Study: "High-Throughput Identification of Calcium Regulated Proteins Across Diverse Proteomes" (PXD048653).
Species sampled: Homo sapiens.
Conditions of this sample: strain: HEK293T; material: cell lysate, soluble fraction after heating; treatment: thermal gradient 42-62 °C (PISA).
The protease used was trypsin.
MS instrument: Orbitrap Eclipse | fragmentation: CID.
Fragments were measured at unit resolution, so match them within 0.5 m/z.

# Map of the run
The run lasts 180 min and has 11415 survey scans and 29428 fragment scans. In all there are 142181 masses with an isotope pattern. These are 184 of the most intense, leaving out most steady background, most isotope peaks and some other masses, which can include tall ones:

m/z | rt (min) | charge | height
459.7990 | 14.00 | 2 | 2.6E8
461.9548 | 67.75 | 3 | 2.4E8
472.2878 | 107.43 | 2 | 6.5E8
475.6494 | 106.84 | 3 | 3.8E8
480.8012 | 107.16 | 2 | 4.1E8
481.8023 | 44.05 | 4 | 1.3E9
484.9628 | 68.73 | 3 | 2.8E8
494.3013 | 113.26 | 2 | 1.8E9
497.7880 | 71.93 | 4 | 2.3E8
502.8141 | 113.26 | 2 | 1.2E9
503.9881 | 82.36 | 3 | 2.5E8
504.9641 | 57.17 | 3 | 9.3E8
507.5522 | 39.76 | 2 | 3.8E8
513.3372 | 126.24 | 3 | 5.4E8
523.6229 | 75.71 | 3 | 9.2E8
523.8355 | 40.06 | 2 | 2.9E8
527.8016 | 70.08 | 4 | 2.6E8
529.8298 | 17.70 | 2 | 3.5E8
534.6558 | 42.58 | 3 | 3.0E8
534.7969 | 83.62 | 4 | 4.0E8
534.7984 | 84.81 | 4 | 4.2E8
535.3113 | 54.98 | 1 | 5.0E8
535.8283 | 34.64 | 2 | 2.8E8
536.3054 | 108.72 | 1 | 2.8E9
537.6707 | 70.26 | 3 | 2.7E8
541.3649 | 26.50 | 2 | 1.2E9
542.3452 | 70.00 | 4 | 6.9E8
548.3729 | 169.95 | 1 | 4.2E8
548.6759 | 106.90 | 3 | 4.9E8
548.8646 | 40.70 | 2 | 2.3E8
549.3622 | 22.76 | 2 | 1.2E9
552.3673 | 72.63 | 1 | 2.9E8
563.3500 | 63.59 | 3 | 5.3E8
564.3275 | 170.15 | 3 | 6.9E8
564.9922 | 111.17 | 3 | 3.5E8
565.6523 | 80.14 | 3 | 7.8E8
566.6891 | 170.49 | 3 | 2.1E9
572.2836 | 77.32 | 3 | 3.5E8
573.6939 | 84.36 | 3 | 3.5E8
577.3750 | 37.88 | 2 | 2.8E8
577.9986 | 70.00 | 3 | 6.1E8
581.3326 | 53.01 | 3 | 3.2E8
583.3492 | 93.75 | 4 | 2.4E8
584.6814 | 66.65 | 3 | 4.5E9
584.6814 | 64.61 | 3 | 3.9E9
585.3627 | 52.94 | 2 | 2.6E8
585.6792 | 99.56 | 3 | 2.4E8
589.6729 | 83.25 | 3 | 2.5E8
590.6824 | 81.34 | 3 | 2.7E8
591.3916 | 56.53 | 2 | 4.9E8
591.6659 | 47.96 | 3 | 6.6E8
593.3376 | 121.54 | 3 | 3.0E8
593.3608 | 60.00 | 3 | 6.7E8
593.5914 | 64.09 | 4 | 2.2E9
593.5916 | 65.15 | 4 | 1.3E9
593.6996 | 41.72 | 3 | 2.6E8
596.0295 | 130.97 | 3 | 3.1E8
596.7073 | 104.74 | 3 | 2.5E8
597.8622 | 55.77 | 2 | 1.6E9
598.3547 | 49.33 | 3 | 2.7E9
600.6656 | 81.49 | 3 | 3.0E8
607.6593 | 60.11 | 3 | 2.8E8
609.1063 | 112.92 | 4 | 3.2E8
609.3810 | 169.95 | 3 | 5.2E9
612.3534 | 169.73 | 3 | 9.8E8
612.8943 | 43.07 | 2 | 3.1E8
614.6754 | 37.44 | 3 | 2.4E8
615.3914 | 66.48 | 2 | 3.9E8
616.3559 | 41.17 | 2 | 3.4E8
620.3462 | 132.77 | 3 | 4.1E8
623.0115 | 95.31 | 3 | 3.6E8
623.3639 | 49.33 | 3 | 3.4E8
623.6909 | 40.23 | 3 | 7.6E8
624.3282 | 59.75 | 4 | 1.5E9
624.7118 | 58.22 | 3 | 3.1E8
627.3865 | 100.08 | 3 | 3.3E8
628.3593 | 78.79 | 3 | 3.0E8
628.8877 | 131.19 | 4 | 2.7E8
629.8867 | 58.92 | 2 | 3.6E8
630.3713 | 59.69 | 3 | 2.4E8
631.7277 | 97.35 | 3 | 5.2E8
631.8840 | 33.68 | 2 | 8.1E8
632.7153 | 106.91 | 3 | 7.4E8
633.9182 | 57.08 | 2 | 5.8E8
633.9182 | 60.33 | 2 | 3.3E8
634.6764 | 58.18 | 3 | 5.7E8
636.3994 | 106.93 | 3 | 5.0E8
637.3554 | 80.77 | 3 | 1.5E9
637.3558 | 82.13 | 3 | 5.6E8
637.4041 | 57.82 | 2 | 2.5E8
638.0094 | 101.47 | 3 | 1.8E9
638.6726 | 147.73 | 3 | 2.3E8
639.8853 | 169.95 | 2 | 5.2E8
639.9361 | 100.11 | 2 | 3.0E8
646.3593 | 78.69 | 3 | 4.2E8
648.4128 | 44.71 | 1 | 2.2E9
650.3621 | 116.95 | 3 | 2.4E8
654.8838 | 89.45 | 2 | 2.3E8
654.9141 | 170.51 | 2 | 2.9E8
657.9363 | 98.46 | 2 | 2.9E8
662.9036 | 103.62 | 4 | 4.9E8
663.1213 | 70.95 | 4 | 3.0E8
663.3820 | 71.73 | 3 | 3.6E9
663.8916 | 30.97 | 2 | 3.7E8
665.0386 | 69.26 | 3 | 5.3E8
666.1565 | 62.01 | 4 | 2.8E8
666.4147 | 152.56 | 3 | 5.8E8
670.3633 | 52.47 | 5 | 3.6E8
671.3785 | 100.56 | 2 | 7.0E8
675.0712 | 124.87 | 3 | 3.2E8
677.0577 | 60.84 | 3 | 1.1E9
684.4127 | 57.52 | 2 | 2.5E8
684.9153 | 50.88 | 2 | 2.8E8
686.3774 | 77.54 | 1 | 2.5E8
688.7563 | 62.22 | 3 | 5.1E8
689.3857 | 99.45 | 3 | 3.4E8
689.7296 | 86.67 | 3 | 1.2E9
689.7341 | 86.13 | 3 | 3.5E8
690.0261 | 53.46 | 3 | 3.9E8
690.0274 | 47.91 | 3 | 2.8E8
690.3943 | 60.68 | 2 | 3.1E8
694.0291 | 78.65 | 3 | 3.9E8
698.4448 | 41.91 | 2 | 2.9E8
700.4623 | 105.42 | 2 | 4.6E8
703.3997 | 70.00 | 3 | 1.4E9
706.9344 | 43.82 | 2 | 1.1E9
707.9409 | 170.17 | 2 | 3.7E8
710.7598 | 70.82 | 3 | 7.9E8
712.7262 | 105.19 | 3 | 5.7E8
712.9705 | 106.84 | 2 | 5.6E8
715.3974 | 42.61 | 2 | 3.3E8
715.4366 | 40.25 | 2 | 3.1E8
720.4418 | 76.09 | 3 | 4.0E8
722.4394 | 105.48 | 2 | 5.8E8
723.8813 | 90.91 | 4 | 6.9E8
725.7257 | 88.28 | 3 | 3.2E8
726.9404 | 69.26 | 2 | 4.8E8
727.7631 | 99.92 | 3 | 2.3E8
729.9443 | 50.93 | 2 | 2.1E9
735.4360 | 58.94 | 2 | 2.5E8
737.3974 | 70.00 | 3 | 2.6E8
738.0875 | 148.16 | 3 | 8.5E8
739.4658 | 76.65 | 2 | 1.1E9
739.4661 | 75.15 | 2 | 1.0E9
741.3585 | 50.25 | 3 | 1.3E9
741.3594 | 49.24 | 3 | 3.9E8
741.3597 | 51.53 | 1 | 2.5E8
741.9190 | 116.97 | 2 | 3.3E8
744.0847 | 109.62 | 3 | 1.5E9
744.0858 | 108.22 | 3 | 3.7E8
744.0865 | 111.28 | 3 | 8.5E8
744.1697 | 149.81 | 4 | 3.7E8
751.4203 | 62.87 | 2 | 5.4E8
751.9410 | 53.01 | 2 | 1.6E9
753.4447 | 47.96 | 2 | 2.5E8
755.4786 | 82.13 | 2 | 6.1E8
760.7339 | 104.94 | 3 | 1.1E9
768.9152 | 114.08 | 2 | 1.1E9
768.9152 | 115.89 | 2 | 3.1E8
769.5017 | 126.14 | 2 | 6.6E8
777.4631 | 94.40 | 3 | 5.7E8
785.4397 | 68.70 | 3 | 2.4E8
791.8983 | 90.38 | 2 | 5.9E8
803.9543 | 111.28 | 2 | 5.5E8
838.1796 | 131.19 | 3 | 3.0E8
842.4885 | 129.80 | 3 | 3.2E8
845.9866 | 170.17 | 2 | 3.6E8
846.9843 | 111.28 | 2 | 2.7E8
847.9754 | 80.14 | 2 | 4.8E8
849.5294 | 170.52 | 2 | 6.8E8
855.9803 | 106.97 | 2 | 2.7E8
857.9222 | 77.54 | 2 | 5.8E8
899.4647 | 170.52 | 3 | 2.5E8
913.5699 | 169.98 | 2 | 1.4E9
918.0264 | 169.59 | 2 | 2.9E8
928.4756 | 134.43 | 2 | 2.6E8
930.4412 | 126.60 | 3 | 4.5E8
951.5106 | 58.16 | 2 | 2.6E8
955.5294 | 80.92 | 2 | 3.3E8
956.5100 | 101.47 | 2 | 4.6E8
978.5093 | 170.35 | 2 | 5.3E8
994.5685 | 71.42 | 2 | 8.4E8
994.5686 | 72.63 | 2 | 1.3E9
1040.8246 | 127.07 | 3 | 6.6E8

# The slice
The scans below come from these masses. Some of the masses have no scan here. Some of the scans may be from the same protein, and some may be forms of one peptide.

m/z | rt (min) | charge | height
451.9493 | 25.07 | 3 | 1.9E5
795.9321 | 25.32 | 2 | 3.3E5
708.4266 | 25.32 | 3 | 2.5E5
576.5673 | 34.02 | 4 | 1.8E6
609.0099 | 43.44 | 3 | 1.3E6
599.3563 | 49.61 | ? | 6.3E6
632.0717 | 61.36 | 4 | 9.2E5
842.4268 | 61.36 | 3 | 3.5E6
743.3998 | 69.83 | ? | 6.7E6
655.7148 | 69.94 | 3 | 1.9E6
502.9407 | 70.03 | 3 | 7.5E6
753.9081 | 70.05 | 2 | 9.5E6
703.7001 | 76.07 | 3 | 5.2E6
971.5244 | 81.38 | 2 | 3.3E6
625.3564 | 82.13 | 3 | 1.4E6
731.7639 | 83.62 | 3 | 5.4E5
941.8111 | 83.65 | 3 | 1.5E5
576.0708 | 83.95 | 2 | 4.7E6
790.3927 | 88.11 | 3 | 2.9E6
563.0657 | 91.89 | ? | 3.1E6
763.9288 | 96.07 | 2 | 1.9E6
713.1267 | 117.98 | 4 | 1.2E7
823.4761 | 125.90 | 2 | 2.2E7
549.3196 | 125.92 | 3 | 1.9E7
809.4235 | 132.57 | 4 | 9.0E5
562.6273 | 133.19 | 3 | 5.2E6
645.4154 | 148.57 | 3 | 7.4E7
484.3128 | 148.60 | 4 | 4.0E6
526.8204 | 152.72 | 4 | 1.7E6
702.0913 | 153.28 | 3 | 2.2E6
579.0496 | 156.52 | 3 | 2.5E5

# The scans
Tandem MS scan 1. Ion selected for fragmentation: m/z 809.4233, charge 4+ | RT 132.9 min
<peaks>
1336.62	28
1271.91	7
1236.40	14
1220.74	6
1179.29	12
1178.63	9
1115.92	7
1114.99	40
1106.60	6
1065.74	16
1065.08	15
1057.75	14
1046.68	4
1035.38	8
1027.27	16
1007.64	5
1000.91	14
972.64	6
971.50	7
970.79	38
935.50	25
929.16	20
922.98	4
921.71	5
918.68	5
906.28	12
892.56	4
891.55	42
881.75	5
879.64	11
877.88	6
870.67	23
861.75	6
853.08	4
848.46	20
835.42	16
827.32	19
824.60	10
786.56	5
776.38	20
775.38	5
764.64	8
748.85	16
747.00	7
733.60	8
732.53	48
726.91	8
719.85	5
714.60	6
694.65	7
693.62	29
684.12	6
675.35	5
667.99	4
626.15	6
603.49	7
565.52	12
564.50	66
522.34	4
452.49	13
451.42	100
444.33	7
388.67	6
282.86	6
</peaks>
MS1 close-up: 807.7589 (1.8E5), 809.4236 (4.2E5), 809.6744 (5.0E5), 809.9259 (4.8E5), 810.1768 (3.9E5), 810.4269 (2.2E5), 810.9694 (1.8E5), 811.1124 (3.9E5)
Matched peaks: {"451.42": "y_1 +K(+304.21)", "564.50": "y_2 +L", "282.86": "y_2++", "693.62": "y_3 +E", "764.64": "y_4 +A", "879.64": "y_5 +D", "684.12": "y_9++", "748.85": "y_10++ +E", "726.91": "y_13+++ +YK(+304.21)S", "835.42": "y_16+++ +PDL", "603.49": "b_6", "732.53": "b_7 +E", "1057.75": "b_10 +PDL", "1220.74": "b_11 +Y", "827.32": "b_12++ +K(+304.21)", "870.67": "b_13++ +S", "1000.91": "b_15++ +EM", "1065.08": "b_16++ +E", "1114.99": "b_17++ +V", "1178.63": "b_18++ +Q", "1236.40": "b_19++ +D", "1271.91": "b_20++ +A", "1336.62": "b_21++ +E", "452.49": "y_1 M+1", "565.52": "y_2 M+1", "694.65": "y_3 M+1", "733.60": "b_7 M+1"}
Peptide: ITSGPFEPDLYK(+304.21)SEMEVQDAELK(+304.21) (firm)
From: Proliferation-associated protein 2G4 (PA2G4, Q9UQ80)

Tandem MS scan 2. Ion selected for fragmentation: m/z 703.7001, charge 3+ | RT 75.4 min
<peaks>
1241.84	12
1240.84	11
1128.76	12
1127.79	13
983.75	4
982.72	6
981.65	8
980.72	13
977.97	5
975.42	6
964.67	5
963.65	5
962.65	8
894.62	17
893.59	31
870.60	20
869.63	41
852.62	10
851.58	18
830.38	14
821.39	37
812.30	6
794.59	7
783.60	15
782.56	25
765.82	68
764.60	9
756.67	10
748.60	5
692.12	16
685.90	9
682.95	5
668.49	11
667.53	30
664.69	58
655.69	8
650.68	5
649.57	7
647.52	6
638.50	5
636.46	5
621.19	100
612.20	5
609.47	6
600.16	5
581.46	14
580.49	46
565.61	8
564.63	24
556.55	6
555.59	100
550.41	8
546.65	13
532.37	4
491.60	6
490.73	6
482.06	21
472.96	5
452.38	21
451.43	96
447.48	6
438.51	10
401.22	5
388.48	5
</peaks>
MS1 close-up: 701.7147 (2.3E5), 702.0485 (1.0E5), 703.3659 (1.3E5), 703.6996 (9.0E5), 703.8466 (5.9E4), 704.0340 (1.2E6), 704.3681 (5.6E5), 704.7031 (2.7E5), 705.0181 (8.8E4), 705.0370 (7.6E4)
Matched peaks: {"451.43": "y_1 +K(+304.21)", "580.49": "y_2 +E", "667.53": "y_3 +S", "782.56": "y_4 +D", "869.63": "y_5 +S", "636.46": "b_3 +(+304.21)-DSE", "794.59": "b_5 +GT", "893.59": "b_6 +V", "980.72": "b_7 +S", "1127.79": "b_8 +F", "564.63": "b_8++", "1240.84": "b_9 +L", "621.19": "b_9++", "664.69": "b_10++ +S", "765.82": "b_12++ +DS", "830.38": "b_13++ +E", "764.60": "y_4-H2O", "851.58": "y_5-H2O", "962.65": "b_7-H2O", "482.06": "b_7-H2O++", "555.59": "b_8-H2O++", "756.67": "b_12-H2O++", "452.38": "y_1 M+1", "581.46": "y_2 M+1", "668.49": "y_3 M+1", "783.60": "y_4 M+1", "852.62": "y_5-H2O M+1", "870.60": "y_5 M+1", "894.62": "b_6 M+1", "963.65": "b_7-H2O M+1", "981.65": "b_7 M+1"}
Peptide: (+304.21)-DSEGTVSFLSDSEK(+304.21) (firm)
From: cGMP-specific 3',5'-cyclic phosphodiesterase (PDE5A, O76074)

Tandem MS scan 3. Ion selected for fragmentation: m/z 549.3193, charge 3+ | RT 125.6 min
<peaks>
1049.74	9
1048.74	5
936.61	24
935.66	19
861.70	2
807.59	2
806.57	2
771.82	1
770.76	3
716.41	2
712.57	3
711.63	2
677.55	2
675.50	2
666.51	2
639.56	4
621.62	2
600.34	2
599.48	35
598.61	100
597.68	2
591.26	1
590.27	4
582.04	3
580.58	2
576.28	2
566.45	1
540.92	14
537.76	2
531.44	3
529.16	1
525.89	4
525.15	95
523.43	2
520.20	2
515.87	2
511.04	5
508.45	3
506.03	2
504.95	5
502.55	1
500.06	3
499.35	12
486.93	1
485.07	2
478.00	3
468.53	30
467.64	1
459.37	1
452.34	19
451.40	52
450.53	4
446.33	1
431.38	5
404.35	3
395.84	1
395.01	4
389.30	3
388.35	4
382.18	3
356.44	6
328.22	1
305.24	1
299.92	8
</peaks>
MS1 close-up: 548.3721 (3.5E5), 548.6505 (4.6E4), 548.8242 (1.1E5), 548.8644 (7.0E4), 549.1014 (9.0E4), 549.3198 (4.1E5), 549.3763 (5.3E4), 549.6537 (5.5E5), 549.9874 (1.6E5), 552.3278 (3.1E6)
Matched peaks: {"451.40": "y_1 +K(+304.21)", "299.92": "y_2++ +F", "356.44": "y_3++ +L", "404.35": "b_1 +(+304.21)-V", "806.57": "b_4 +WSE", "935.66": "b_5 +E", "468.53": "b_5++", "1048.74": "b_6 +L", "525.15": "b_6++", "598.61": "y_2 or b_7++", "452.34": "y_1 M+1"}
Peptide: (+304.21)-VWSEELFK(+304.21) (firm)
From: 1-phosphatidylinositol 4,5-bisphosphate phosphodiesterase beta-3 (PLCB3, Q01970)

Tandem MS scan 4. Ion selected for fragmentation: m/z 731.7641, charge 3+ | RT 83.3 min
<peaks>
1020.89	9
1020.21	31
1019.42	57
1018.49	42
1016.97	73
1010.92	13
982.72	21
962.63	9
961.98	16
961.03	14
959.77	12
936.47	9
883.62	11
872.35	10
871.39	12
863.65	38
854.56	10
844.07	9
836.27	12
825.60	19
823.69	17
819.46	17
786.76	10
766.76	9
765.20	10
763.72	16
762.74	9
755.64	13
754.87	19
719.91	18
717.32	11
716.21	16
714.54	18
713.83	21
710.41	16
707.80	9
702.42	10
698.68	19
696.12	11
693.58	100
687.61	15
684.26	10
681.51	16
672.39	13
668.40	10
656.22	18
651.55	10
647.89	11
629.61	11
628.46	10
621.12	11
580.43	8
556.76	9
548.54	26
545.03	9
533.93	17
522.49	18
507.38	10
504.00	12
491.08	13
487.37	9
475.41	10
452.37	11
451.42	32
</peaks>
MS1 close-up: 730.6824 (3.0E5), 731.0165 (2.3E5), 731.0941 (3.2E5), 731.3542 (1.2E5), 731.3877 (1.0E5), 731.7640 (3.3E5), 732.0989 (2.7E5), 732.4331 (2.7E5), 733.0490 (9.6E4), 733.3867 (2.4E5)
Matched peaks: {"548.54": "y_2 +K(+304.21)P", "621.12": "y_5++ +EMK(+304.21)", "844.07": "y_9++", "507.38": "b_2 +(+304.21)-SD", "854.56": "b_5 +LYA", "823.69": "b_9++", "693.58": "b_10+++ +K(+304.21)"}
Peptide: (+304.21)-SDLYAVEMK(+304.21)K(+304.21)P (good)
From: Omega-amidase NIT2 (NIT2, Q9NQR4)

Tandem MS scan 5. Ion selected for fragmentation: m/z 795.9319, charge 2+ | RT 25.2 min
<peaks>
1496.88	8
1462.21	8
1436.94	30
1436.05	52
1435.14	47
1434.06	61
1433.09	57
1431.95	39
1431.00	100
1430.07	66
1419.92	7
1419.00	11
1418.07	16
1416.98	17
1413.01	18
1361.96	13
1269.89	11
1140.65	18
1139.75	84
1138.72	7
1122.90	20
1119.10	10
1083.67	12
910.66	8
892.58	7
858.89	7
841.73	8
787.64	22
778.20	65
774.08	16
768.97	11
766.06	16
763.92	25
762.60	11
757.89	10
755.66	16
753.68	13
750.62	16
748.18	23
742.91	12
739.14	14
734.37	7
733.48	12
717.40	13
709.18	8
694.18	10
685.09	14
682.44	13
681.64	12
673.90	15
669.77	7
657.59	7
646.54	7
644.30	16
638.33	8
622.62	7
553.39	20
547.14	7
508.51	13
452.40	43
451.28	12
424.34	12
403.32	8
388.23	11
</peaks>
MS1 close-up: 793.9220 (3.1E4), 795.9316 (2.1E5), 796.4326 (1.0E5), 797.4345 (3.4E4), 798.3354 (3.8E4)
Matched peaks: {"451.28": "y_1 +K(+304.21)", "508.51": "y_2 +G", "622.62": "y_3 +N", "750.62": "y_4 +Q", "910.66": "y_5 +C(+57.02)", "1139.75": "y_7 +TQ", "452.40": "b_1 +(+304.21)-F", "553.39": "b_2 +T", "1083.67": "b_6", "1140.65": "b_7 +G", "733.48": "y_4-NH3", "892.58": "y_5-H2O", "424.34": "a_1", "734.37": "y_4-NH3 M+1"}
Peptide: (+304.21)-FTQC(+57.02)QNGK(+304.21) (firm)
From: Structural maintenance of chromosomes protein 2 (SMC2, O95347)

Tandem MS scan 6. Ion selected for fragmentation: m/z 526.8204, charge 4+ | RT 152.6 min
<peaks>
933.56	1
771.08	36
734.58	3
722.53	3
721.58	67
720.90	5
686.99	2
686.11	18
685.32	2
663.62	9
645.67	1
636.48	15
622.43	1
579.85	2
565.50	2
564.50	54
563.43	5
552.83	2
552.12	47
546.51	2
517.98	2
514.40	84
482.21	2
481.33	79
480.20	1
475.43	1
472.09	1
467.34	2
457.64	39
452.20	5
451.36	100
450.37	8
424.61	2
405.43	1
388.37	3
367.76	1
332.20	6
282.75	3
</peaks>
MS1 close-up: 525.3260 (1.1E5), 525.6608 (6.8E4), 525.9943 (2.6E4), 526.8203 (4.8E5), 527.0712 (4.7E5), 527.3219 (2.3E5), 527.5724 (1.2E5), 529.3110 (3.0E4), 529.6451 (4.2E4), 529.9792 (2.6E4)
Matched peaks: {"451.36": "y_1 +K(+304.21)", "564.50": "y_2 +L", "282.75": "y_2++", "663.62": "y_3 +V", "734.58": "y_4 +A", "467.34": "b_5++", "579.85": "b_8++ +PAG", "636.48": "b_9++ +I", "686.11": "b_10++ +V", "721.58": "b_11++ +A", "771.08": "b_12++ +V", "452.20": "y_1 M+1", "565.50": "y_2 M+1"}
Peptide: (+304.21)-AHC(+57.02)FLPAGIVAVLK(+304.21) (firm)
From: Protein ecdysoneless homolog (ECD, O95905)

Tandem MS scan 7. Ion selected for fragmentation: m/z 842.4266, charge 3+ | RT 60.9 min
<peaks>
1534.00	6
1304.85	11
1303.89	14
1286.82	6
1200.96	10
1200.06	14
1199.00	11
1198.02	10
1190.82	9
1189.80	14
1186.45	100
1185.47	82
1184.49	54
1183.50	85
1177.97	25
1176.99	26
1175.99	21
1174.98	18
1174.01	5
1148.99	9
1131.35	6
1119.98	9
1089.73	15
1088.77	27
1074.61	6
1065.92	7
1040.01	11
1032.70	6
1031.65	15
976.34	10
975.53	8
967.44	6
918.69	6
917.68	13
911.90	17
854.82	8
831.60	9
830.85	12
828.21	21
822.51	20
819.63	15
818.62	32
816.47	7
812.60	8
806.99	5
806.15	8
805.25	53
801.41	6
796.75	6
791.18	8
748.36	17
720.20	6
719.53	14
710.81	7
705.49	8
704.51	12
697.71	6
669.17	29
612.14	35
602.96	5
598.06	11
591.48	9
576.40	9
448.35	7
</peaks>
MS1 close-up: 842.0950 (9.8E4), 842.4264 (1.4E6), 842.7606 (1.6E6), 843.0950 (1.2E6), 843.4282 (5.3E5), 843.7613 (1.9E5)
Matched peaks: {"448.35": "y_3 +C(+57.02)IR", "576.40": "y_4 +Q", "704.51": "y_5 +Q", "818.62": "y_6 +N", "917.68": "y_7 +V", "1031.65": "y_8 +N", "1088.77": "y_9 +G", "1189.80": "y_10 +T", "1303.89": "y_11 +N", "1534.00": "y_13 +TE", "612.14": "b_7++", "669.17": "b_8++ +N", "719.53": "b_9++ +T", "748.36": "b_10++ +G", "805.25": "b_11++ +N", "854.82": "b_12++ +V", "911.90": "b_13++ +N", "1040.01": "b_15++ +QQ", "1119.98": "b_16++ +C(+57.02)", "1286.82": "y_11-NH3", "591.48": "b_2-NH3", "819.63": "y_6 M+1", "918.69": "y_7 M+1", "1032.70": "y_8 M+1", "1089.73": "y_9 M+1", "1190.82": "y_10 M+1", "1304.85": "y_11 M+1"}
Peptide: (+304.21)-RFPWTTENTGNVNQQC(+57.02)IR (firm)
From: cGMP-specific 3',5'-cyclic phosphodiesterase (PDE5A, O76074)

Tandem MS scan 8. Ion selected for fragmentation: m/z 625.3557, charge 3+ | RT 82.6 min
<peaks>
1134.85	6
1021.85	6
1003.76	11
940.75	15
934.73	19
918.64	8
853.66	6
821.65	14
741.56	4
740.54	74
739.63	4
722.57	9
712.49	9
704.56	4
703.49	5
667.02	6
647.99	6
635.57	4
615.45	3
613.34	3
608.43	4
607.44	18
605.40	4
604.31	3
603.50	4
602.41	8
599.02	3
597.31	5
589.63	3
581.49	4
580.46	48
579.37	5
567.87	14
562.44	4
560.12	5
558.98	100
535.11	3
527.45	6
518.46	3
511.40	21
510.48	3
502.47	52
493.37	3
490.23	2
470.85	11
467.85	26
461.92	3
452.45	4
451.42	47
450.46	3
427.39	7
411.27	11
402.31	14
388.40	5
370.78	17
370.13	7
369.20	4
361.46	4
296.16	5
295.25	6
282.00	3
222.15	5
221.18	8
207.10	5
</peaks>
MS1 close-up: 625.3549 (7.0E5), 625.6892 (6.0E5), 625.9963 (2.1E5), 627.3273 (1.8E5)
Matched peaks: {"580.46": "y_2 +EK(+304.21)", "740.54": "y_3 +C(+57.02)", "370.78": "y_3++", "853.66": "y_4 +L", "427.39": "y_4++", "940.75": "y_5 +S", "470.85": "y_5++", "527.45": "y_6++ +L", "635.57": "b_4", "722.57": "b_5 +S", "821.65": "b_6 +V", "411.27": "b_6++", "934.73": "b_7 +L", "467.85": "b_7++", "1021.85": "b_8 +S", "511.40": "b_8++", "1134.85": "b_9 +L", "647.99": "b_10++ +C(+57.02)", "712.49": "b_11++ +E", "402.31": "b_6-H2O++", "1003.76": "b_8-H2O", "502.47": "b_8-H2O++", "558.98": "b_9-H2O++", "607.44": "a_4", "451.42": "y_1 or a_2", "567.87": "b_9++ or y_7-H2O++", "581.49": "y_2 M+1", "741.56": "y_3 M+1"}
Peptide: (+304.21)-SSGVSVLSLC(+57.02)EK(+304.21) (firm)
From: Proliferation-associated protein 2G4 (PA2G4, Q9UQ80)

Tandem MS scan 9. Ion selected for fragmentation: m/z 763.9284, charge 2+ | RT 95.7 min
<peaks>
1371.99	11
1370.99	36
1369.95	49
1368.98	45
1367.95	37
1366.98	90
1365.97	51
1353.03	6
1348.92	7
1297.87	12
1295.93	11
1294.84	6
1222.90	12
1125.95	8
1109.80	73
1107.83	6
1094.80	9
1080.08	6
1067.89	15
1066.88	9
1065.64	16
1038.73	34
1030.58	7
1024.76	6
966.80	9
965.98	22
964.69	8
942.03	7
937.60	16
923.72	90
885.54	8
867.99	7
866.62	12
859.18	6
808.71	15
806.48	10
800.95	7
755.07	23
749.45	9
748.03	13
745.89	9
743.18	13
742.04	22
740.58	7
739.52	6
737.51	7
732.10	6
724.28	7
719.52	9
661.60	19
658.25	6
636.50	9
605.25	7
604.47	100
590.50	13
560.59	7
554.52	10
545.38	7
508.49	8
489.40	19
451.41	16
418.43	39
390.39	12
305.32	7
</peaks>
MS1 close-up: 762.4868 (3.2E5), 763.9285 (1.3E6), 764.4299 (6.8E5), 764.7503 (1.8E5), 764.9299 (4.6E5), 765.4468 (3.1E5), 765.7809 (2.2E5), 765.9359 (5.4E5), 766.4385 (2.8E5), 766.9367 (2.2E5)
Matched peaks: {"604.47": "y_6", "719.52": "y_7 +D", "866.62": "y_8 +F", "937.60": "y_9 +A", "1038.73": "y_10 +T", "1109.80": "y_11 +A", "418.43": "b_1 +(+304.21)-L", "489.40": "b_2 +A", "590.50": "b_3 +T", "661.60": "b_4 +A", "808.71": "b_5 +F", "923.72": "b_6 +D", "1024.76": "b_7 +T", "1125.95": "b_8 +T", "1295.93": "b_10 +LG", "1353.03": "b_11 +G", "1107.83": "b_8-H2O", "390.39": "a_1", "755.07": "precursor-H2O++"}
Peptide: (+304.21)-LATAFDTTLGGR (firm)
From: Heat shock 70 kDa protein 4 (HSPA4, P34932)

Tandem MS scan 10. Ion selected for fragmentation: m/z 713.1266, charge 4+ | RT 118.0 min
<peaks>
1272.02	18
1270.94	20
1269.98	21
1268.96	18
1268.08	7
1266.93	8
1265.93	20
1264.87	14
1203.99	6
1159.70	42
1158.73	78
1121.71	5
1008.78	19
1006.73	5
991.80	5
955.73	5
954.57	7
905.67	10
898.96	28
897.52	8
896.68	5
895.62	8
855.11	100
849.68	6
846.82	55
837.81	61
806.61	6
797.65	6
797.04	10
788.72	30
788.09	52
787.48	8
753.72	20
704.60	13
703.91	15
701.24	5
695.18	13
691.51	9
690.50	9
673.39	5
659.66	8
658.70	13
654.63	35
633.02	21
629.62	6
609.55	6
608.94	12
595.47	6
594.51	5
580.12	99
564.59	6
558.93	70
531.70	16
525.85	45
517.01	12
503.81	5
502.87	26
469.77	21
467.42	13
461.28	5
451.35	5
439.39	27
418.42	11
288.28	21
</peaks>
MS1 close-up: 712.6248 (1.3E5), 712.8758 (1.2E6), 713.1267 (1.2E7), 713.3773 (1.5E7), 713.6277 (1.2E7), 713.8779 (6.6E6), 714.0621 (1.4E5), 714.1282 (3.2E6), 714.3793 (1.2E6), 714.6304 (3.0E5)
Matched peaks: {"451.35": "y_7++", "1158.73": "y_9 +PC(+57.02)", "580.12": "y_9++", "629.62": "y_10++ +V", "1008.78": "y_17++", "467.42": "b_3++ +(+304.21)-K(+304.21)PV", "517.01": "b_4++ +V", "654.63": "b_6++ +DC(+57.02)", "703.91": "b_7++ +V", "753.72": "b_8++ +V", "797.04": "b_9++ +S", "846.82": "b_10++ +V", "788.09": "b_9-H2O++", "1264.87": "b_17-H2O++", "806.61": "a_2", "905.67": "a_3", "1159.70": "y_9 M+1"}
Peptide: (+304.21)-K(+304.21)PVVDC(+57.02)VVSVPC(+57.02)FYTDAER (firm)
From: Heat shock 70 kDa protein 4 (HSPA4, P34932)

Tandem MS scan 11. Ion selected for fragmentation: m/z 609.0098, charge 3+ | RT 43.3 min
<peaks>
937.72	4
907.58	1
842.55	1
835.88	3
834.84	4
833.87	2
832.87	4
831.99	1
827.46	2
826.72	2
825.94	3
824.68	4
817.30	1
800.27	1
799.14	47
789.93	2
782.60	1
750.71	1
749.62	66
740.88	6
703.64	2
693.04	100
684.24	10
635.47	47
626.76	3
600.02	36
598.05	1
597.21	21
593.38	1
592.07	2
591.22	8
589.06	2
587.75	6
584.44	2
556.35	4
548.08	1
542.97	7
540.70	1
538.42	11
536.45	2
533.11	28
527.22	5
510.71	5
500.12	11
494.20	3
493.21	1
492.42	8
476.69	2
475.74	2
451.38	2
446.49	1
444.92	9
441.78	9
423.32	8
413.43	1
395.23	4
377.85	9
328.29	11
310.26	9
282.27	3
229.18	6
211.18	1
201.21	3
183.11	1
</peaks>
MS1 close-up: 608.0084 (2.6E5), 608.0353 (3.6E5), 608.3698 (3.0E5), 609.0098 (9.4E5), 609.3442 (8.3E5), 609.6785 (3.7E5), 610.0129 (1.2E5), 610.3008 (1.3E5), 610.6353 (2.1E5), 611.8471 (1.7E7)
Matched peaks: {"377.85": "y_3++ +FK(+304.21)R", "441.78": "y_4++ +Q", "492.42": "y_5++ +T", "542.97": "y_6++ +T", "600.02": "y_7++ +N", "635.47": "y_8++ +A", "693.04": "y_9++ +D", "749.62": "y_10++ +L", "500.12": "y_10+++", "799.14": "y_11++ +V", "533.11": "y_11+++", "229.18": "b_2 +EV", "328.29": "b_3 +V", "556.35": "b_5 +LD", "536.45": "b_10++", "825.94": "b_12++ +FK(+304.21)", "310.26": "b_3-H2O", "423.32": "b_4-H2O", "538.42": "b_5-H2O", "201.21": "a_2", "684.24": "y_9-H2O++ or y_9-NH3++"}
Peptide: EVVLDANTTQFK(+304.21)R (firm)
From: 1-phosphatidylinositol 4,5-bisphosphate phosphodiesterase beta-3 (PLCB3, Q01970)

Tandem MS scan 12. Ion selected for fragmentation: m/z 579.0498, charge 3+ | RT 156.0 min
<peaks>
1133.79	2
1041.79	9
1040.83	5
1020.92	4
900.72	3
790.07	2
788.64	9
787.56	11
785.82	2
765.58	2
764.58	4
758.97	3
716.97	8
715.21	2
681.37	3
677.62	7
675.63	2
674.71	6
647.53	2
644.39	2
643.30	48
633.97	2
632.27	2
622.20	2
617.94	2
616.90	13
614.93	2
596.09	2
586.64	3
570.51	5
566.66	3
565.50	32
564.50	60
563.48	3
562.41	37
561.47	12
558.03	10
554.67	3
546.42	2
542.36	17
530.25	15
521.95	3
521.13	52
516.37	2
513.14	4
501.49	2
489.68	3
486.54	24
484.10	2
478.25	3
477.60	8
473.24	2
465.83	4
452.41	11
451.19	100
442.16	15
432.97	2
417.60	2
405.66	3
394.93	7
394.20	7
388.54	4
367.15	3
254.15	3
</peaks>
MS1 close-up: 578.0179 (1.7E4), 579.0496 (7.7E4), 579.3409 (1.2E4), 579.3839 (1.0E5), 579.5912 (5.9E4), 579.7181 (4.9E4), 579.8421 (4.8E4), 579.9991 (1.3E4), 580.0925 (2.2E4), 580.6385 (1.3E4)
Matched peaks: {"564.50": "y_2 +IK(+304.21)", "677.62": "y_3 +L", "764.58": "y_4 +S", "561.47": "b_3 +(+304.21)-QGA", "787.56": "b_5 +II", "900.72": "b_6 +I", "451.19": "b_6++", "486.54": "b_7++ +A", "530.25": "b_8++ +S", "586.64": "b_9++ +L", "643.30": "b_10++ +I", "442.16": "b_6-H2O++", "1040.83": "b_8-H2O", "521.13": "b_8-H2O++", "765.58": "y_4 M+1"}
Peptide: (+304.21)-QGAIIIASLIK(+304.21) (firm)
From: D-ribitol-5-phosphate cytidylyltransferase (CRPPA, A4D126)

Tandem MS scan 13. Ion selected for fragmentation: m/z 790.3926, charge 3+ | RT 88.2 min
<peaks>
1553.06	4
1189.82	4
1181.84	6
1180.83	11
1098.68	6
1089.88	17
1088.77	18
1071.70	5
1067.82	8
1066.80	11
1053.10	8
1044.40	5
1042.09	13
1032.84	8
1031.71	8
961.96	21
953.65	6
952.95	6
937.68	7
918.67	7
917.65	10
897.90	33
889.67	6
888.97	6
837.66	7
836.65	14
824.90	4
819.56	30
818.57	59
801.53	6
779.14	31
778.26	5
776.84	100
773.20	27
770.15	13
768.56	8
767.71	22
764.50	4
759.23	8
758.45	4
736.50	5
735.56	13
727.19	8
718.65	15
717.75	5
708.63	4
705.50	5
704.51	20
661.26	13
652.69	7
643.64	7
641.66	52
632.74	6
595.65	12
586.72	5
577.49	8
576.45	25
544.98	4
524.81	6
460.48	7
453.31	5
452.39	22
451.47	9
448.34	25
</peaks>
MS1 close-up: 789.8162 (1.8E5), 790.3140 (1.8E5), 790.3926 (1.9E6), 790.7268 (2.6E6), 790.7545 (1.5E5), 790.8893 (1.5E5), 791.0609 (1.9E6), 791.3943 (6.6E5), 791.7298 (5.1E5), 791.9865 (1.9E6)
Relative to scan 7, the neutral mass is about 156.10 Da lighter. Recurring here: scan 7's y_3, y_4, y_5, y_6, y_7, y_8, y_9 and y_10. Moved by the same mass, divided by the ion's charge: scan 7's b_9++ to 641.66 (b_8++ here), b_11++ to 727.19 (b_10++ here), b_12++ to 776.84 (b_11++ here), b_15++ to 961.96 (b_14++ here).
Matched peaks: {"448.34": "y_3 +C(+57.02)IR", "576.45": "y_4 +Q", "704.51": "y_5 +Q", "818.57": "y_6 +N", "917.65": "y_7 +V", "1031.71": "y_8 +N", "1088.77": "y_9 +G", "544.98": "y_9++", "1189.82": "y_10 +T", "595.65": "y_10++", "652.69": "y_11++ +N", "452.39": "b_1 +(+304.21)-F", "735.56": "b_3 +PW", "836.65": "b_4 +T", "937.68": "b_5 +T", "1066.80": "b_6 +E", "1180.83": "b_7 +N", "641.66": "b_8++ +T", "727.19": "b_10++ +GN", "776.84": "b_11++ +V", "897.90": "b_13++ +NQ", "961.96": "b_14++ +Q", "801.53": "y_6-NH3", "1071.70": "y_9-NH3", "643.64": "y_11-H2O++", "661.26": "b_9-H2O++", "1032.84": "b_15-H2O++", "767.71": "y_13++ or b_11-H2O++", "453.31": "b_1 M+1", "577.49": "y_4 M+1", "705.50": "y_5 M+1", "736.50": "b_3 M+1", "819.56": "y_6 M+1", "837.66": "b_4 M+1", "918.67": "y_7 M+1", "1067.82": "b_6 M+1", "1181.84": "b_7 M+1"}
Peptide: (+304.21)-FPWTTENTGNVNQQC(+57.02)IR (firm)
From: cGMP-specific 3',5'-cyclic phosphodiesterase (PDE5A, O76074)

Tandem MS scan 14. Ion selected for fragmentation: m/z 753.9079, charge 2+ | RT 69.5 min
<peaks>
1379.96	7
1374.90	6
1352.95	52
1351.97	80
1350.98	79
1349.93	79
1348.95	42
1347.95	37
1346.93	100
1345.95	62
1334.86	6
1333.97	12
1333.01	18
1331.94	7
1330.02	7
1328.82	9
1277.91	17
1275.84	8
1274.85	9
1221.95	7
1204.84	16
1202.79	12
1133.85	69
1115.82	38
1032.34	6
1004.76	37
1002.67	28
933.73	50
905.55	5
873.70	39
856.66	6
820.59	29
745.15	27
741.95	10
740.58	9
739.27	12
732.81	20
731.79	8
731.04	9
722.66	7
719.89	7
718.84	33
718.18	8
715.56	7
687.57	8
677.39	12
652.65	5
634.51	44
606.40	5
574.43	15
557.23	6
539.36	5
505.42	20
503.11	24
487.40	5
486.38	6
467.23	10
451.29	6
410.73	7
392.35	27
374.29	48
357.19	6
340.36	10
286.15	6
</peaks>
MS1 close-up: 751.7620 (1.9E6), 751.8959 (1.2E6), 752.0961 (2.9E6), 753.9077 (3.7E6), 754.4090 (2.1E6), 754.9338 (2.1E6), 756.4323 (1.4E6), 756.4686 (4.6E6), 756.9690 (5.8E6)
Matched peaks: {"374.29": "y_3 +AQR", "574.43": "y_5 +AE", "687.57": "y_6 +L", "873.70": "y_8 +DA", "1002.67": "y_9 +E", "1115.82": "y_10 +L", "392.35": "b_1 +(+304.21)-S", "505.42": "b_2 +L", "634.51": "b_3 +E", "820.59": "b_5 +DA", "933.73": "b_6 +L", "1004.76": "b_7 +A", "1133.85": "b_8 +E", "1204.84": "b_9 +A", "1333.01": "b_10 +Q", "486.38": "y_4-NH3", "740.58": "y_7-H2O", "856.66": "y_8-NH3", "606.40": "a_3", "745.15": "precursor-H2O++", "1333.97": "b_10 M+1"}
Peptide: (+304.21)-SLEDALAEAQR (firm)
From: Structural maintenance of chromosomes protein 2 (SMC2, O95347)

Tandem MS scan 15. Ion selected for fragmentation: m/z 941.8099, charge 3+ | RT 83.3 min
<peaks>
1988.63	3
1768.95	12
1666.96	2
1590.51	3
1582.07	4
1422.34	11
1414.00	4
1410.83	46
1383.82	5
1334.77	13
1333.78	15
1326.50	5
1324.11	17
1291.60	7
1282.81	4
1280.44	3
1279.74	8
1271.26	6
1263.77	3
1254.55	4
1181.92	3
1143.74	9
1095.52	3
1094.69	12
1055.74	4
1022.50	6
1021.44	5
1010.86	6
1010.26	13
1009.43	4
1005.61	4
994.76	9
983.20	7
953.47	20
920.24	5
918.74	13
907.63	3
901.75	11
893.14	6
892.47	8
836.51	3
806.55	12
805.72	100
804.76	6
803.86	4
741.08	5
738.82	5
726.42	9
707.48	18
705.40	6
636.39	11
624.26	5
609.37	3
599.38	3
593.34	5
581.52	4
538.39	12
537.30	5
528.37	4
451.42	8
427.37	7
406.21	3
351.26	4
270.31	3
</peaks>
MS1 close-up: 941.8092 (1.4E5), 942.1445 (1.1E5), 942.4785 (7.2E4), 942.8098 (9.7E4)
Matched peaks: {"451.42": "y_1 +K(+304.21)", "538.39": "y_2 +S", "805.72": "y_5 +PAV", "918.74": "y_6 +L", "1055.74": "y_7 +H", "528.37": "y_7++", "1414.00": "y_10 +PTC(+57.02)", "707.48": "y_10++", "994.76": "y_15++", "636.39": "b_3 +(+304.21)-SED", "836.51": "b_5 +SI", "907.63": "b_6 +A", "1022.50": "b_7 +D", "1410.83": "b_10 +QME", "1768.95": "b_13 +PTC(+57.02)", "953.47": "b_14++ +H", "1010.26": "b_15++ +L", "705.40": "b_4-H2O", "1263.77": "b_9-H2O", "901.75": "y_13++ or y_6-NH3", "806.55": "y_5 M+1"}
Peptide: (+304.21)-SEDSIADQMEPTC(+57.02)HLPAVSK(+304.21) (firm)
From: Isoform 2 of Signal-induced proliferation-associated 1-like protein 1 (SIPA1L1, O43166-2)

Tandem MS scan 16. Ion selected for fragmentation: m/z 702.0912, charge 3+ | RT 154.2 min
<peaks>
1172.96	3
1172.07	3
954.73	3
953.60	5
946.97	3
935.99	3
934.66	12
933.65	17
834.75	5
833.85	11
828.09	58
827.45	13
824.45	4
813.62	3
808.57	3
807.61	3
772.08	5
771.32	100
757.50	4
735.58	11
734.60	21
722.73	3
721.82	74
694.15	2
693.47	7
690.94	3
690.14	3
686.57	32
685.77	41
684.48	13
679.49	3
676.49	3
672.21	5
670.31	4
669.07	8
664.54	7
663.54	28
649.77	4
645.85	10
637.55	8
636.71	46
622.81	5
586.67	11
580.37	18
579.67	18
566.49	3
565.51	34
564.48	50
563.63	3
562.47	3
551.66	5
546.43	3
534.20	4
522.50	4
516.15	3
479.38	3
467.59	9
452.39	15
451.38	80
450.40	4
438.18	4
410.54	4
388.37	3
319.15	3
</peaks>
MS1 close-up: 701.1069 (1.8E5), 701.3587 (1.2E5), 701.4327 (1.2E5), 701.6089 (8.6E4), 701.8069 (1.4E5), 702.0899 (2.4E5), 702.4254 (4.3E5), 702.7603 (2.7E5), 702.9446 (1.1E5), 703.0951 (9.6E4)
The same neutral mass as scan 6, in a different charge state, but 2 min later. Recurring here: that scan's b_9++, b_10++, b_11++, b_12++, y_1, y_2, y_3 and y_4.
Matched peaks: {"451.38": "y_1 +K(+304.21)", "564.48": "y_2 +L", "663.54": "y_3 +V", "734.60": "y_4 +A", "586.67": "y_9++", "933.65": "b_5", "467.59": "b_5++", "579.67": "b_8++ +PAG", "636.71": "b_9++ +I", "685.77": "b_10++ +V", "721.82": "b_11++ +A", "771.32": "b_12++ +V", "827.45": "b_13++ +L", "546.43": "y_2-H2O", "452.39": "y_1 M+1", "664.54": "y_3 M+1", "735.58": "y_4 M+1", "934.66": "b_5 M+1"}
Peptide: (+304.21)-AHC(+57.02)FLPAGIVAVLK(+304.21) (firm)
From: Protein ecdysoneless homolog (ECD, O95905)

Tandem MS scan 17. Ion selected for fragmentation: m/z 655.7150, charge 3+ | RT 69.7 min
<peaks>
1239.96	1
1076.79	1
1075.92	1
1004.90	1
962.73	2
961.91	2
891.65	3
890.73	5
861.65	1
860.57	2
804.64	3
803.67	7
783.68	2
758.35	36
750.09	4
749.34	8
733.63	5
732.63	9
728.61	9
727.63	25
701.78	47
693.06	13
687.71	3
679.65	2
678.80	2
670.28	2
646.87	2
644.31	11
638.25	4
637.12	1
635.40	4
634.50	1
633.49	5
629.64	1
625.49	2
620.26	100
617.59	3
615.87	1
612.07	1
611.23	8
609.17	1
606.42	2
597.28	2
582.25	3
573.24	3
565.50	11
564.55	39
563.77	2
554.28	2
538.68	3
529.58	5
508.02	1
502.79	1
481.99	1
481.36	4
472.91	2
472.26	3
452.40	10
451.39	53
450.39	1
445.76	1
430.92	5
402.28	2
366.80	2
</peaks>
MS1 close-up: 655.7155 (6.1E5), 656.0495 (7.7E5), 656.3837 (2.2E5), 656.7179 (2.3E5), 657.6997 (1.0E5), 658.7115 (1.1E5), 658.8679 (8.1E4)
Matched peaks: {"451.39": "y_1 +K(+304.21)", "564.55": "y_2 +I", "727.63": "y_3 +Y", "890.73": "y_4 +Y", "582.25": "y_7++ +GTN", "617.59": "y_8++ +A", "633.49": "b_3 +(+304.21)-TQV", "732.63": "b_4 +V", "803.67": "b_5 +A", "860.57": "b_6 +G", "430.92": "b_6++", "481.36": "b_7++ +T", "538.68": "b_8++ +N", "620.26": "b_9++ +Y", "701.78": "b_10++ +Y", "758.35": "b_11++ +I", "529.58": "b_8-H2O++", "611.23": "b_9-H2O++", "452.40": "y_1 M+1", "565.50": "y_2 M+1", "634.50": "b_3 M+1", "728.61": "y_3 M+1", "733.63": "b_4 M+1", "804.64": "b_5 M+1", "861.65": "b_6 M+1", "891.65": "y_4 M+1"}
Peptide: (+304.21)-TQVVAGTNYYIK(+304.21) (firm)
From: Cystatin-A (CSTA, P01040)

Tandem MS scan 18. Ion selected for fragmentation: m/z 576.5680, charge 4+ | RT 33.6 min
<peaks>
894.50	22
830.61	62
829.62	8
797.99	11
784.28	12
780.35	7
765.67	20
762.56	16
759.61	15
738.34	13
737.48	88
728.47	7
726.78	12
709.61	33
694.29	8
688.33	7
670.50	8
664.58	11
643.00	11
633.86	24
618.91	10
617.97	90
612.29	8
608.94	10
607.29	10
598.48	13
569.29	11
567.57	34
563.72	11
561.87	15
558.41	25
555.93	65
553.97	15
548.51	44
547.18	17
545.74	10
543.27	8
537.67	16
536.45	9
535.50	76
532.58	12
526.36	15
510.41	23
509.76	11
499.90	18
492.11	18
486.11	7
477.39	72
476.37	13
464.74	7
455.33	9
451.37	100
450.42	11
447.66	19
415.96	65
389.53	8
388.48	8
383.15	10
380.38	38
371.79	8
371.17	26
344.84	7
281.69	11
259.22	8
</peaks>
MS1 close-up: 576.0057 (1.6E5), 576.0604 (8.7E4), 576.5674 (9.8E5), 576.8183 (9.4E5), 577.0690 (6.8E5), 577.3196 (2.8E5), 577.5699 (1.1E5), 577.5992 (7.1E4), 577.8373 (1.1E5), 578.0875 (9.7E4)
Matched peaks: {"451.37": "y_1 +K(+304.21)", "709.61": "y_3 +EE", "780.35": "y_4 +A", "617.97": "y_10++", "737.48": "y_13++ +PAA", "688.33": "b_5", "344.84": "b_5++", "759.61": "b_6 +A", "830.61": "b_7 +A", "535.50": "b_10++ +PAA", "643.00": "b_13++ +GSA", "797.99": "b_17++", "728.47": "y_13-H2O++", "670.50": "b_5-H2O", "762.56": "b_16++ or y_4-H2O"}
Peptide: (+304.21)-AAPGSAAPAAGSAPAAAEEK(+304.21) (firm)
From: Large ribosomal subunit protein P2 (RPLP2, P05387)

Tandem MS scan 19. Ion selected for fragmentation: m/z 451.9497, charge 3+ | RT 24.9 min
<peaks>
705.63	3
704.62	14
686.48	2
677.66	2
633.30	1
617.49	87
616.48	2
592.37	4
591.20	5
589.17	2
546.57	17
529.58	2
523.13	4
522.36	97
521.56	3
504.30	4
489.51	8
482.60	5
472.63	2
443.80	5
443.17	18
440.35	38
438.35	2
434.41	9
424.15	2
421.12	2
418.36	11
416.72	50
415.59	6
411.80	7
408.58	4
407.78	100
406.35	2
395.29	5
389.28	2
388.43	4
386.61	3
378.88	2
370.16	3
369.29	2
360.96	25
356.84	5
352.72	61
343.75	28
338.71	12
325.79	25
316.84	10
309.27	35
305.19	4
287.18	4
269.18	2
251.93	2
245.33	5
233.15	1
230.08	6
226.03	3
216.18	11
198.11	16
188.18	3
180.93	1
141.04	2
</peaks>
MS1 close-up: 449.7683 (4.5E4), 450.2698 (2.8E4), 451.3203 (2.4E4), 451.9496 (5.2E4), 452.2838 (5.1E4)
Matched peaks: {"522.36": "y_2 +AK(+304.21)", "325.79": "y_3++ +Q", "418.36": "b_1 +(+304.21)-L", "489.51": "b_2 +A", "546.57": "b_3 +G", "617.49": "b_4 +A", "309.27": "b_4++", "704.62": "b_5 +S", "352.72": "b_5++", "416.72": "b_6++ +Q", "434.41": "y_1-NH3", "343.75": "b_5-H2O++", "407.78": "b_6-H2O++", "705.63": "b_5 M+1"}
Peptide: (+304.21)-LAGASQAK(+304.21) (firm)
From: SH3 domain-containing protein 19 (SH3D19, Q5HYK7)

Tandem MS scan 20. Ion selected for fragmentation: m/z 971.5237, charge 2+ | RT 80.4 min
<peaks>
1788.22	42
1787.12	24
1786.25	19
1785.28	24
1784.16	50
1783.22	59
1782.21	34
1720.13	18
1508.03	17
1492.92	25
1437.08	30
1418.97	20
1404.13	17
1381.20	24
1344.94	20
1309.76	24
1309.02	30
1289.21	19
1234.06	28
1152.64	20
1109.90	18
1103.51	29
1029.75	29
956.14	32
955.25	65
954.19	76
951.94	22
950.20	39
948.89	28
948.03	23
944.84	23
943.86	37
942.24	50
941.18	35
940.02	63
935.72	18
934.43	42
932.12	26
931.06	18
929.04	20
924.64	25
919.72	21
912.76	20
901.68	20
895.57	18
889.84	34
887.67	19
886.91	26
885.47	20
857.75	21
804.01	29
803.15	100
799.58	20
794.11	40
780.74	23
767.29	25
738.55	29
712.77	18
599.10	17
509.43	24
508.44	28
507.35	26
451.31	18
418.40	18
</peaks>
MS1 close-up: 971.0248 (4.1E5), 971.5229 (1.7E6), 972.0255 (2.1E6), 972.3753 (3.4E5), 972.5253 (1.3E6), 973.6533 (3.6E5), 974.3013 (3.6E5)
Matched peaks: no ion series assigned
Peptide: unknown

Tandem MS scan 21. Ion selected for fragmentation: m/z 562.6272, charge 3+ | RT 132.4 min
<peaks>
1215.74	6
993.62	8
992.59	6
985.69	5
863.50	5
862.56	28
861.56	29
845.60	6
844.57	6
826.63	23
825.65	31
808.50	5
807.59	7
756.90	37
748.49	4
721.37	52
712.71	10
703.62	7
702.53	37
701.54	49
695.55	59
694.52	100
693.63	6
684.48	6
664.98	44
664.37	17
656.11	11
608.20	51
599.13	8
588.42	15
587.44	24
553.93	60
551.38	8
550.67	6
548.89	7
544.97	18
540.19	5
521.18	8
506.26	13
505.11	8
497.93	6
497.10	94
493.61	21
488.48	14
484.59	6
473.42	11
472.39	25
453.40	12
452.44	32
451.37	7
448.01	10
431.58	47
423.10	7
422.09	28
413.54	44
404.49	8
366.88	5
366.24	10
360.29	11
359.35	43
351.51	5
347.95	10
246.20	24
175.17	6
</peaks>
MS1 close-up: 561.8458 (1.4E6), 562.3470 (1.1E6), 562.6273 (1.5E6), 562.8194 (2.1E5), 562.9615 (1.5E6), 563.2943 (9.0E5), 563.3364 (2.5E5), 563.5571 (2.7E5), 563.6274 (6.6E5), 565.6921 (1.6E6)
Matched peaks: {"175.17": "y_1 +R", "246.20": "y_2 +A", "359.35": "y_3 +L", "472.39": "y_4 +L", "587.44": "y_5 +D", "701.54": "y_6 +N", "351.51": "y_6++", "861.56": "y_7 +C(+57.02)", "431.58": "y_7++", "992.59": "y_8 +M", "497.10": "y_8++", "452.44": "b_1 +(+304.21)-F", "694.52": "b_3 +LE", "347.95": "b_3++", "825.65": "b_4 +M", "413.54": "b_4++", "985.69": "b_5 +C(+57.02)", "493.61": "b_5++", "608.20": "b_7++ +ND", "664.37": "b_8++ +L", "684.48": "y_6-NH3", "844.57": "y_7-NH3", "807.59": "b_4-H2O", "484.59": "b_5-H2O++", "599.13": "b_7-H2O++", "360.29": "y_3 M+1", "453.40": "b_1 M+1", "695.55": "b_3 M+1"}
Peptide: (+304.21)-FLEMC(+57.02)NDLLAR (firm)
From: Heat shock 70 kDa protein 4 (HSPA4, P34932)

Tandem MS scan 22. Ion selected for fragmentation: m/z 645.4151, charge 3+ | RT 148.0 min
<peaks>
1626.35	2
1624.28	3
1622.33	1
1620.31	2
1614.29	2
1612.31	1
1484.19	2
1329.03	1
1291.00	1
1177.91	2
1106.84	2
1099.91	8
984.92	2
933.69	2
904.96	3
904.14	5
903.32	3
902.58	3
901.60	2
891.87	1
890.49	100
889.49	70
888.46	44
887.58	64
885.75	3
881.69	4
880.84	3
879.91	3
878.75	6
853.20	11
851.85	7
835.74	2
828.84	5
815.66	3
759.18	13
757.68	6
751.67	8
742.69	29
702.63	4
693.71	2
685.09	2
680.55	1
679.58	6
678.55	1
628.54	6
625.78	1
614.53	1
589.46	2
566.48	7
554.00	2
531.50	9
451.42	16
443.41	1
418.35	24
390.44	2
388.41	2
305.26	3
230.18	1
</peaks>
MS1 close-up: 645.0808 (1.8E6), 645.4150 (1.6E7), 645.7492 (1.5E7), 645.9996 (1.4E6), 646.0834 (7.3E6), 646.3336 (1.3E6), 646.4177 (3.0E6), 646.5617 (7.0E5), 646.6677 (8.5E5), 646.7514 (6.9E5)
Matched peaks: {"451.42": "y_1 +K(+304.21)", "566.48": "y_2 +D", "679.58": "y_3 +L", "1106.84": "y_7", "1177.91": "y_8 +A", "589.46": "y_8++", "702.63": "y_10++ +LL", "759.18": "y_11++ +L", "531.50": "b_2 +(+304.21)-LL", "757.68": "b_4 +LL", "828.84": "b_5 +A", "885.75": "b_6 +G", "984.92": "b_7 +V", "1099.91": "b_8 +D", "628.54": "b_9++ +R", "742.69": "b_11++ +LD", "693.71": "y_10-H2O++", "418.35": "b_1 or y_4++", "680.55": "y_3 M+1"}
Peptide: (+304.21)-LLLLAGVDRLDK(+304.21) (firm)
From: Protein phosphatase methylesterase 1 (PPME1, Q9Y570)

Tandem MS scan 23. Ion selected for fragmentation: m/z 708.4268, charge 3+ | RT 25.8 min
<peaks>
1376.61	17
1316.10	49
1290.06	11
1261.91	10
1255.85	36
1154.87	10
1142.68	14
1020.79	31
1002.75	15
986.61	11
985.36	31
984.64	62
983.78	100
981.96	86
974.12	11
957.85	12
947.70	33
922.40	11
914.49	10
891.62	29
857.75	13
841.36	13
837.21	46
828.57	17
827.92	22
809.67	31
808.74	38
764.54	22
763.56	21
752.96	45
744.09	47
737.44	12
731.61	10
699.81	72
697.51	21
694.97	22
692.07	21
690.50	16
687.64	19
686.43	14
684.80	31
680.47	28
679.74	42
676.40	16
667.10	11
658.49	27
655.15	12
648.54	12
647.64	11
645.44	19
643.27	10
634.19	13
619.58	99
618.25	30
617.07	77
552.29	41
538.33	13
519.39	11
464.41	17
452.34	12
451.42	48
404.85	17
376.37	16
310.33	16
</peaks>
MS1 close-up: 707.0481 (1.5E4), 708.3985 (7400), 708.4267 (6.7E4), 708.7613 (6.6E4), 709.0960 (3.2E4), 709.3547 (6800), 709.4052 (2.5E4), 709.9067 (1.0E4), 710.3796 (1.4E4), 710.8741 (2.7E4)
Matched peaks: {"451.42": "y_1 +K(+304.21)", "619.58": "y_3 +PA", "310.33": "y_3++", "763.56": "y_5 +GS", "891.62": "y_7 +GA", "1020.79": "y_8 +E", "1316.10": "y_11 +PPT", "658.49": "y_11++", "376.37": "b_1 +(+304.21)-A", "808.74": "b_2 +K(+304.21)", "404.85": "b_2++", "1002.75": "b_4 +PP", "617.07": "b_6++ +TE", "1290.06": "b_7 +G", "645.44": "b_7++", "752.96": "b_10++ +AGS", "837.21": "b_12++ +PA", "744.09": "b_10-H2O++", "452.34": "y_1 M+1"}
Peptide: (+304.21)-AK(+304.21)PPTEGAGSPAK(+304.21) (firm)
From: Fas-binding factor 1 (FBF1, Q8TES7)

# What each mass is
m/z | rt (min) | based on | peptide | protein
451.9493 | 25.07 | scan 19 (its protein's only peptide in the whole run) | (+304.21)-LAGASQAK(+304.21) | SH3D19 (rests on one peptide)
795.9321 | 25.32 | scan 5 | (+304.21)-FTQC(+57.02)QNGK(+304.21) | SMC2
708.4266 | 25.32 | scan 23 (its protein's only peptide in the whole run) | (+304.21)-AK(+304.21)PPTEGAGSPAK(+304.21) | FBF1 (rests on one peptide)
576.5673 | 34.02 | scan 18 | (+304.21)-AAPGSAAPAAGSAPAAAEEK(+304.21) | RPLP2
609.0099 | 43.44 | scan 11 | EVVLDANTTQFK(+304.21)R | PLCB3
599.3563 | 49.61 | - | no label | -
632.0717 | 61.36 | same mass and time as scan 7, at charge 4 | (+304.21)-RFPWTTENTGNVNQQC(+57.02)IR | PDE5A
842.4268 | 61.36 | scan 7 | (+304.21)-RFPWTTENTGNVNQQC(+57.02)IR | PDE5A
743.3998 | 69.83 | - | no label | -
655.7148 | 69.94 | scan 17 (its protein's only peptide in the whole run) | (+304.21)-TQVVAGTNYYIK(+304.21) | CSTA (rests on one peptide)
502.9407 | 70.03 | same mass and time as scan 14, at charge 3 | (+304.21)-SLEDALAEAQR | SMC2
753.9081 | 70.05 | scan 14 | (+304.21)-SLEDALAEAQR | SMC2
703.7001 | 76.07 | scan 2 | (+304.21)-DSEGTVSFLSDSEK(+304.21) | PDE5A
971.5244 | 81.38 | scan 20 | no label | -
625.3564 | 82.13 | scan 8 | (+304.21)-SSGVSVLSLC(+57.02)EK(+304.21) | PA2G4
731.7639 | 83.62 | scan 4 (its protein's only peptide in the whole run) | (+304.21)-SDLYAVEMK(+304.21)K(+304.21)P | NIT2 (rests on one peptide)
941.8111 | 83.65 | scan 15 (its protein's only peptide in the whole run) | (+304.21)-SEDSIADQMEPTC(+57.02)HLPAVSK(+304.21) | SIPA1L1 (rests on one peptide)
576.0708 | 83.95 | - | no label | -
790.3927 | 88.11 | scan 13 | (+304.21)-FPWTTENTGNVNQQC(+57.02)IR | PDE5A
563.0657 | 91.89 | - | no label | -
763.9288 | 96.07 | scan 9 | (+304.21)-LATAFDTTLGGR | HSPA4
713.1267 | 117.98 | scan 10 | (+304.21)-K(+304.21)PVVDC(+57.02)VVSVPC(+57.02)FYTDAER | HSPA4
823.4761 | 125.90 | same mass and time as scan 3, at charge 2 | (+304.21)-VWSEELFK(+304.21) | PLCB3
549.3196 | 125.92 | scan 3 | (+304.21)-VWSEELFK(+304.21) | PLCB3
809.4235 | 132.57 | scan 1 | ITSGPFEPDLYK(+304.21)SEMEVQDAELK(+304.21) | PA2G4
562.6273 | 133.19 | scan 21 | (+304.21)-FLEMC(+57.02)NDLLAR | HSPA4
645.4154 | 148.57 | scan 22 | (+304.21)-LLLLAGVDRLDK(+304.21) | PPME1
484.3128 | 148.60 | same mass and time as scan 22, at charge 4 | (+304.21)-LLLLAGVDRLDK(+304.21) | PPME1
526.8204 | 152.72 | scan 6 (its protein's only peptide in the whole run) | (+304.21)-AHC(+57.02)FLPAGIVAVLK(+304.21) | ECD (rests on one peptide)
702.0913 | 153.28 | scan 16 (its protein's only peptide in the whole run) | (+304.21)-AHC(+57.02)FLPAGIVAVLK(+304.21) | ECD (rests on one peptide)
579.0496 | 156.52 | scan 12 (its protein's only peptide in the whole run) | (+304.21)-QGAIIIASLIK(+304.21) | CRPPA (rests on one peptide)

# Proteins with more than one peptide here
- Scans 1 and 8: 2 peptides of Proliferation-associated protein 2G4 (PA2G4, Q9UQ80). These scans cover residues 40-51 and 333-355 of its 394 residues.
- Scans 2, 7 and 13: 3 peptides of cGMP-specific 3',5'-cyclic phosphodiesterase (PDE5A, O76074). These scans cover residues 117-130 and 432-449 of its 875 residues.
- Scans 3 and 11: 2 peptides of 1-phosphatidylinositol 4,5-bisphosphate phosphodiesterase beta-3 (PLCB3, Q01970). These scans cover residues 130-137 and 1070-1082 of its 1234 residues.
- Scans 5 and 14: 2 peptides of Structural maintenance of chromosomes protein 2 (SMC2, O95347). These scans cover residues 298-308 and 1171-1178 of its 1197 residues.
- Scans 9, 10 and 21: 3 peptides of Heat shock 70 kDa protein 4 (HSPA4, P34932). These scans cover residues 135-153, 223-234 and 306-316 of its 840 residues.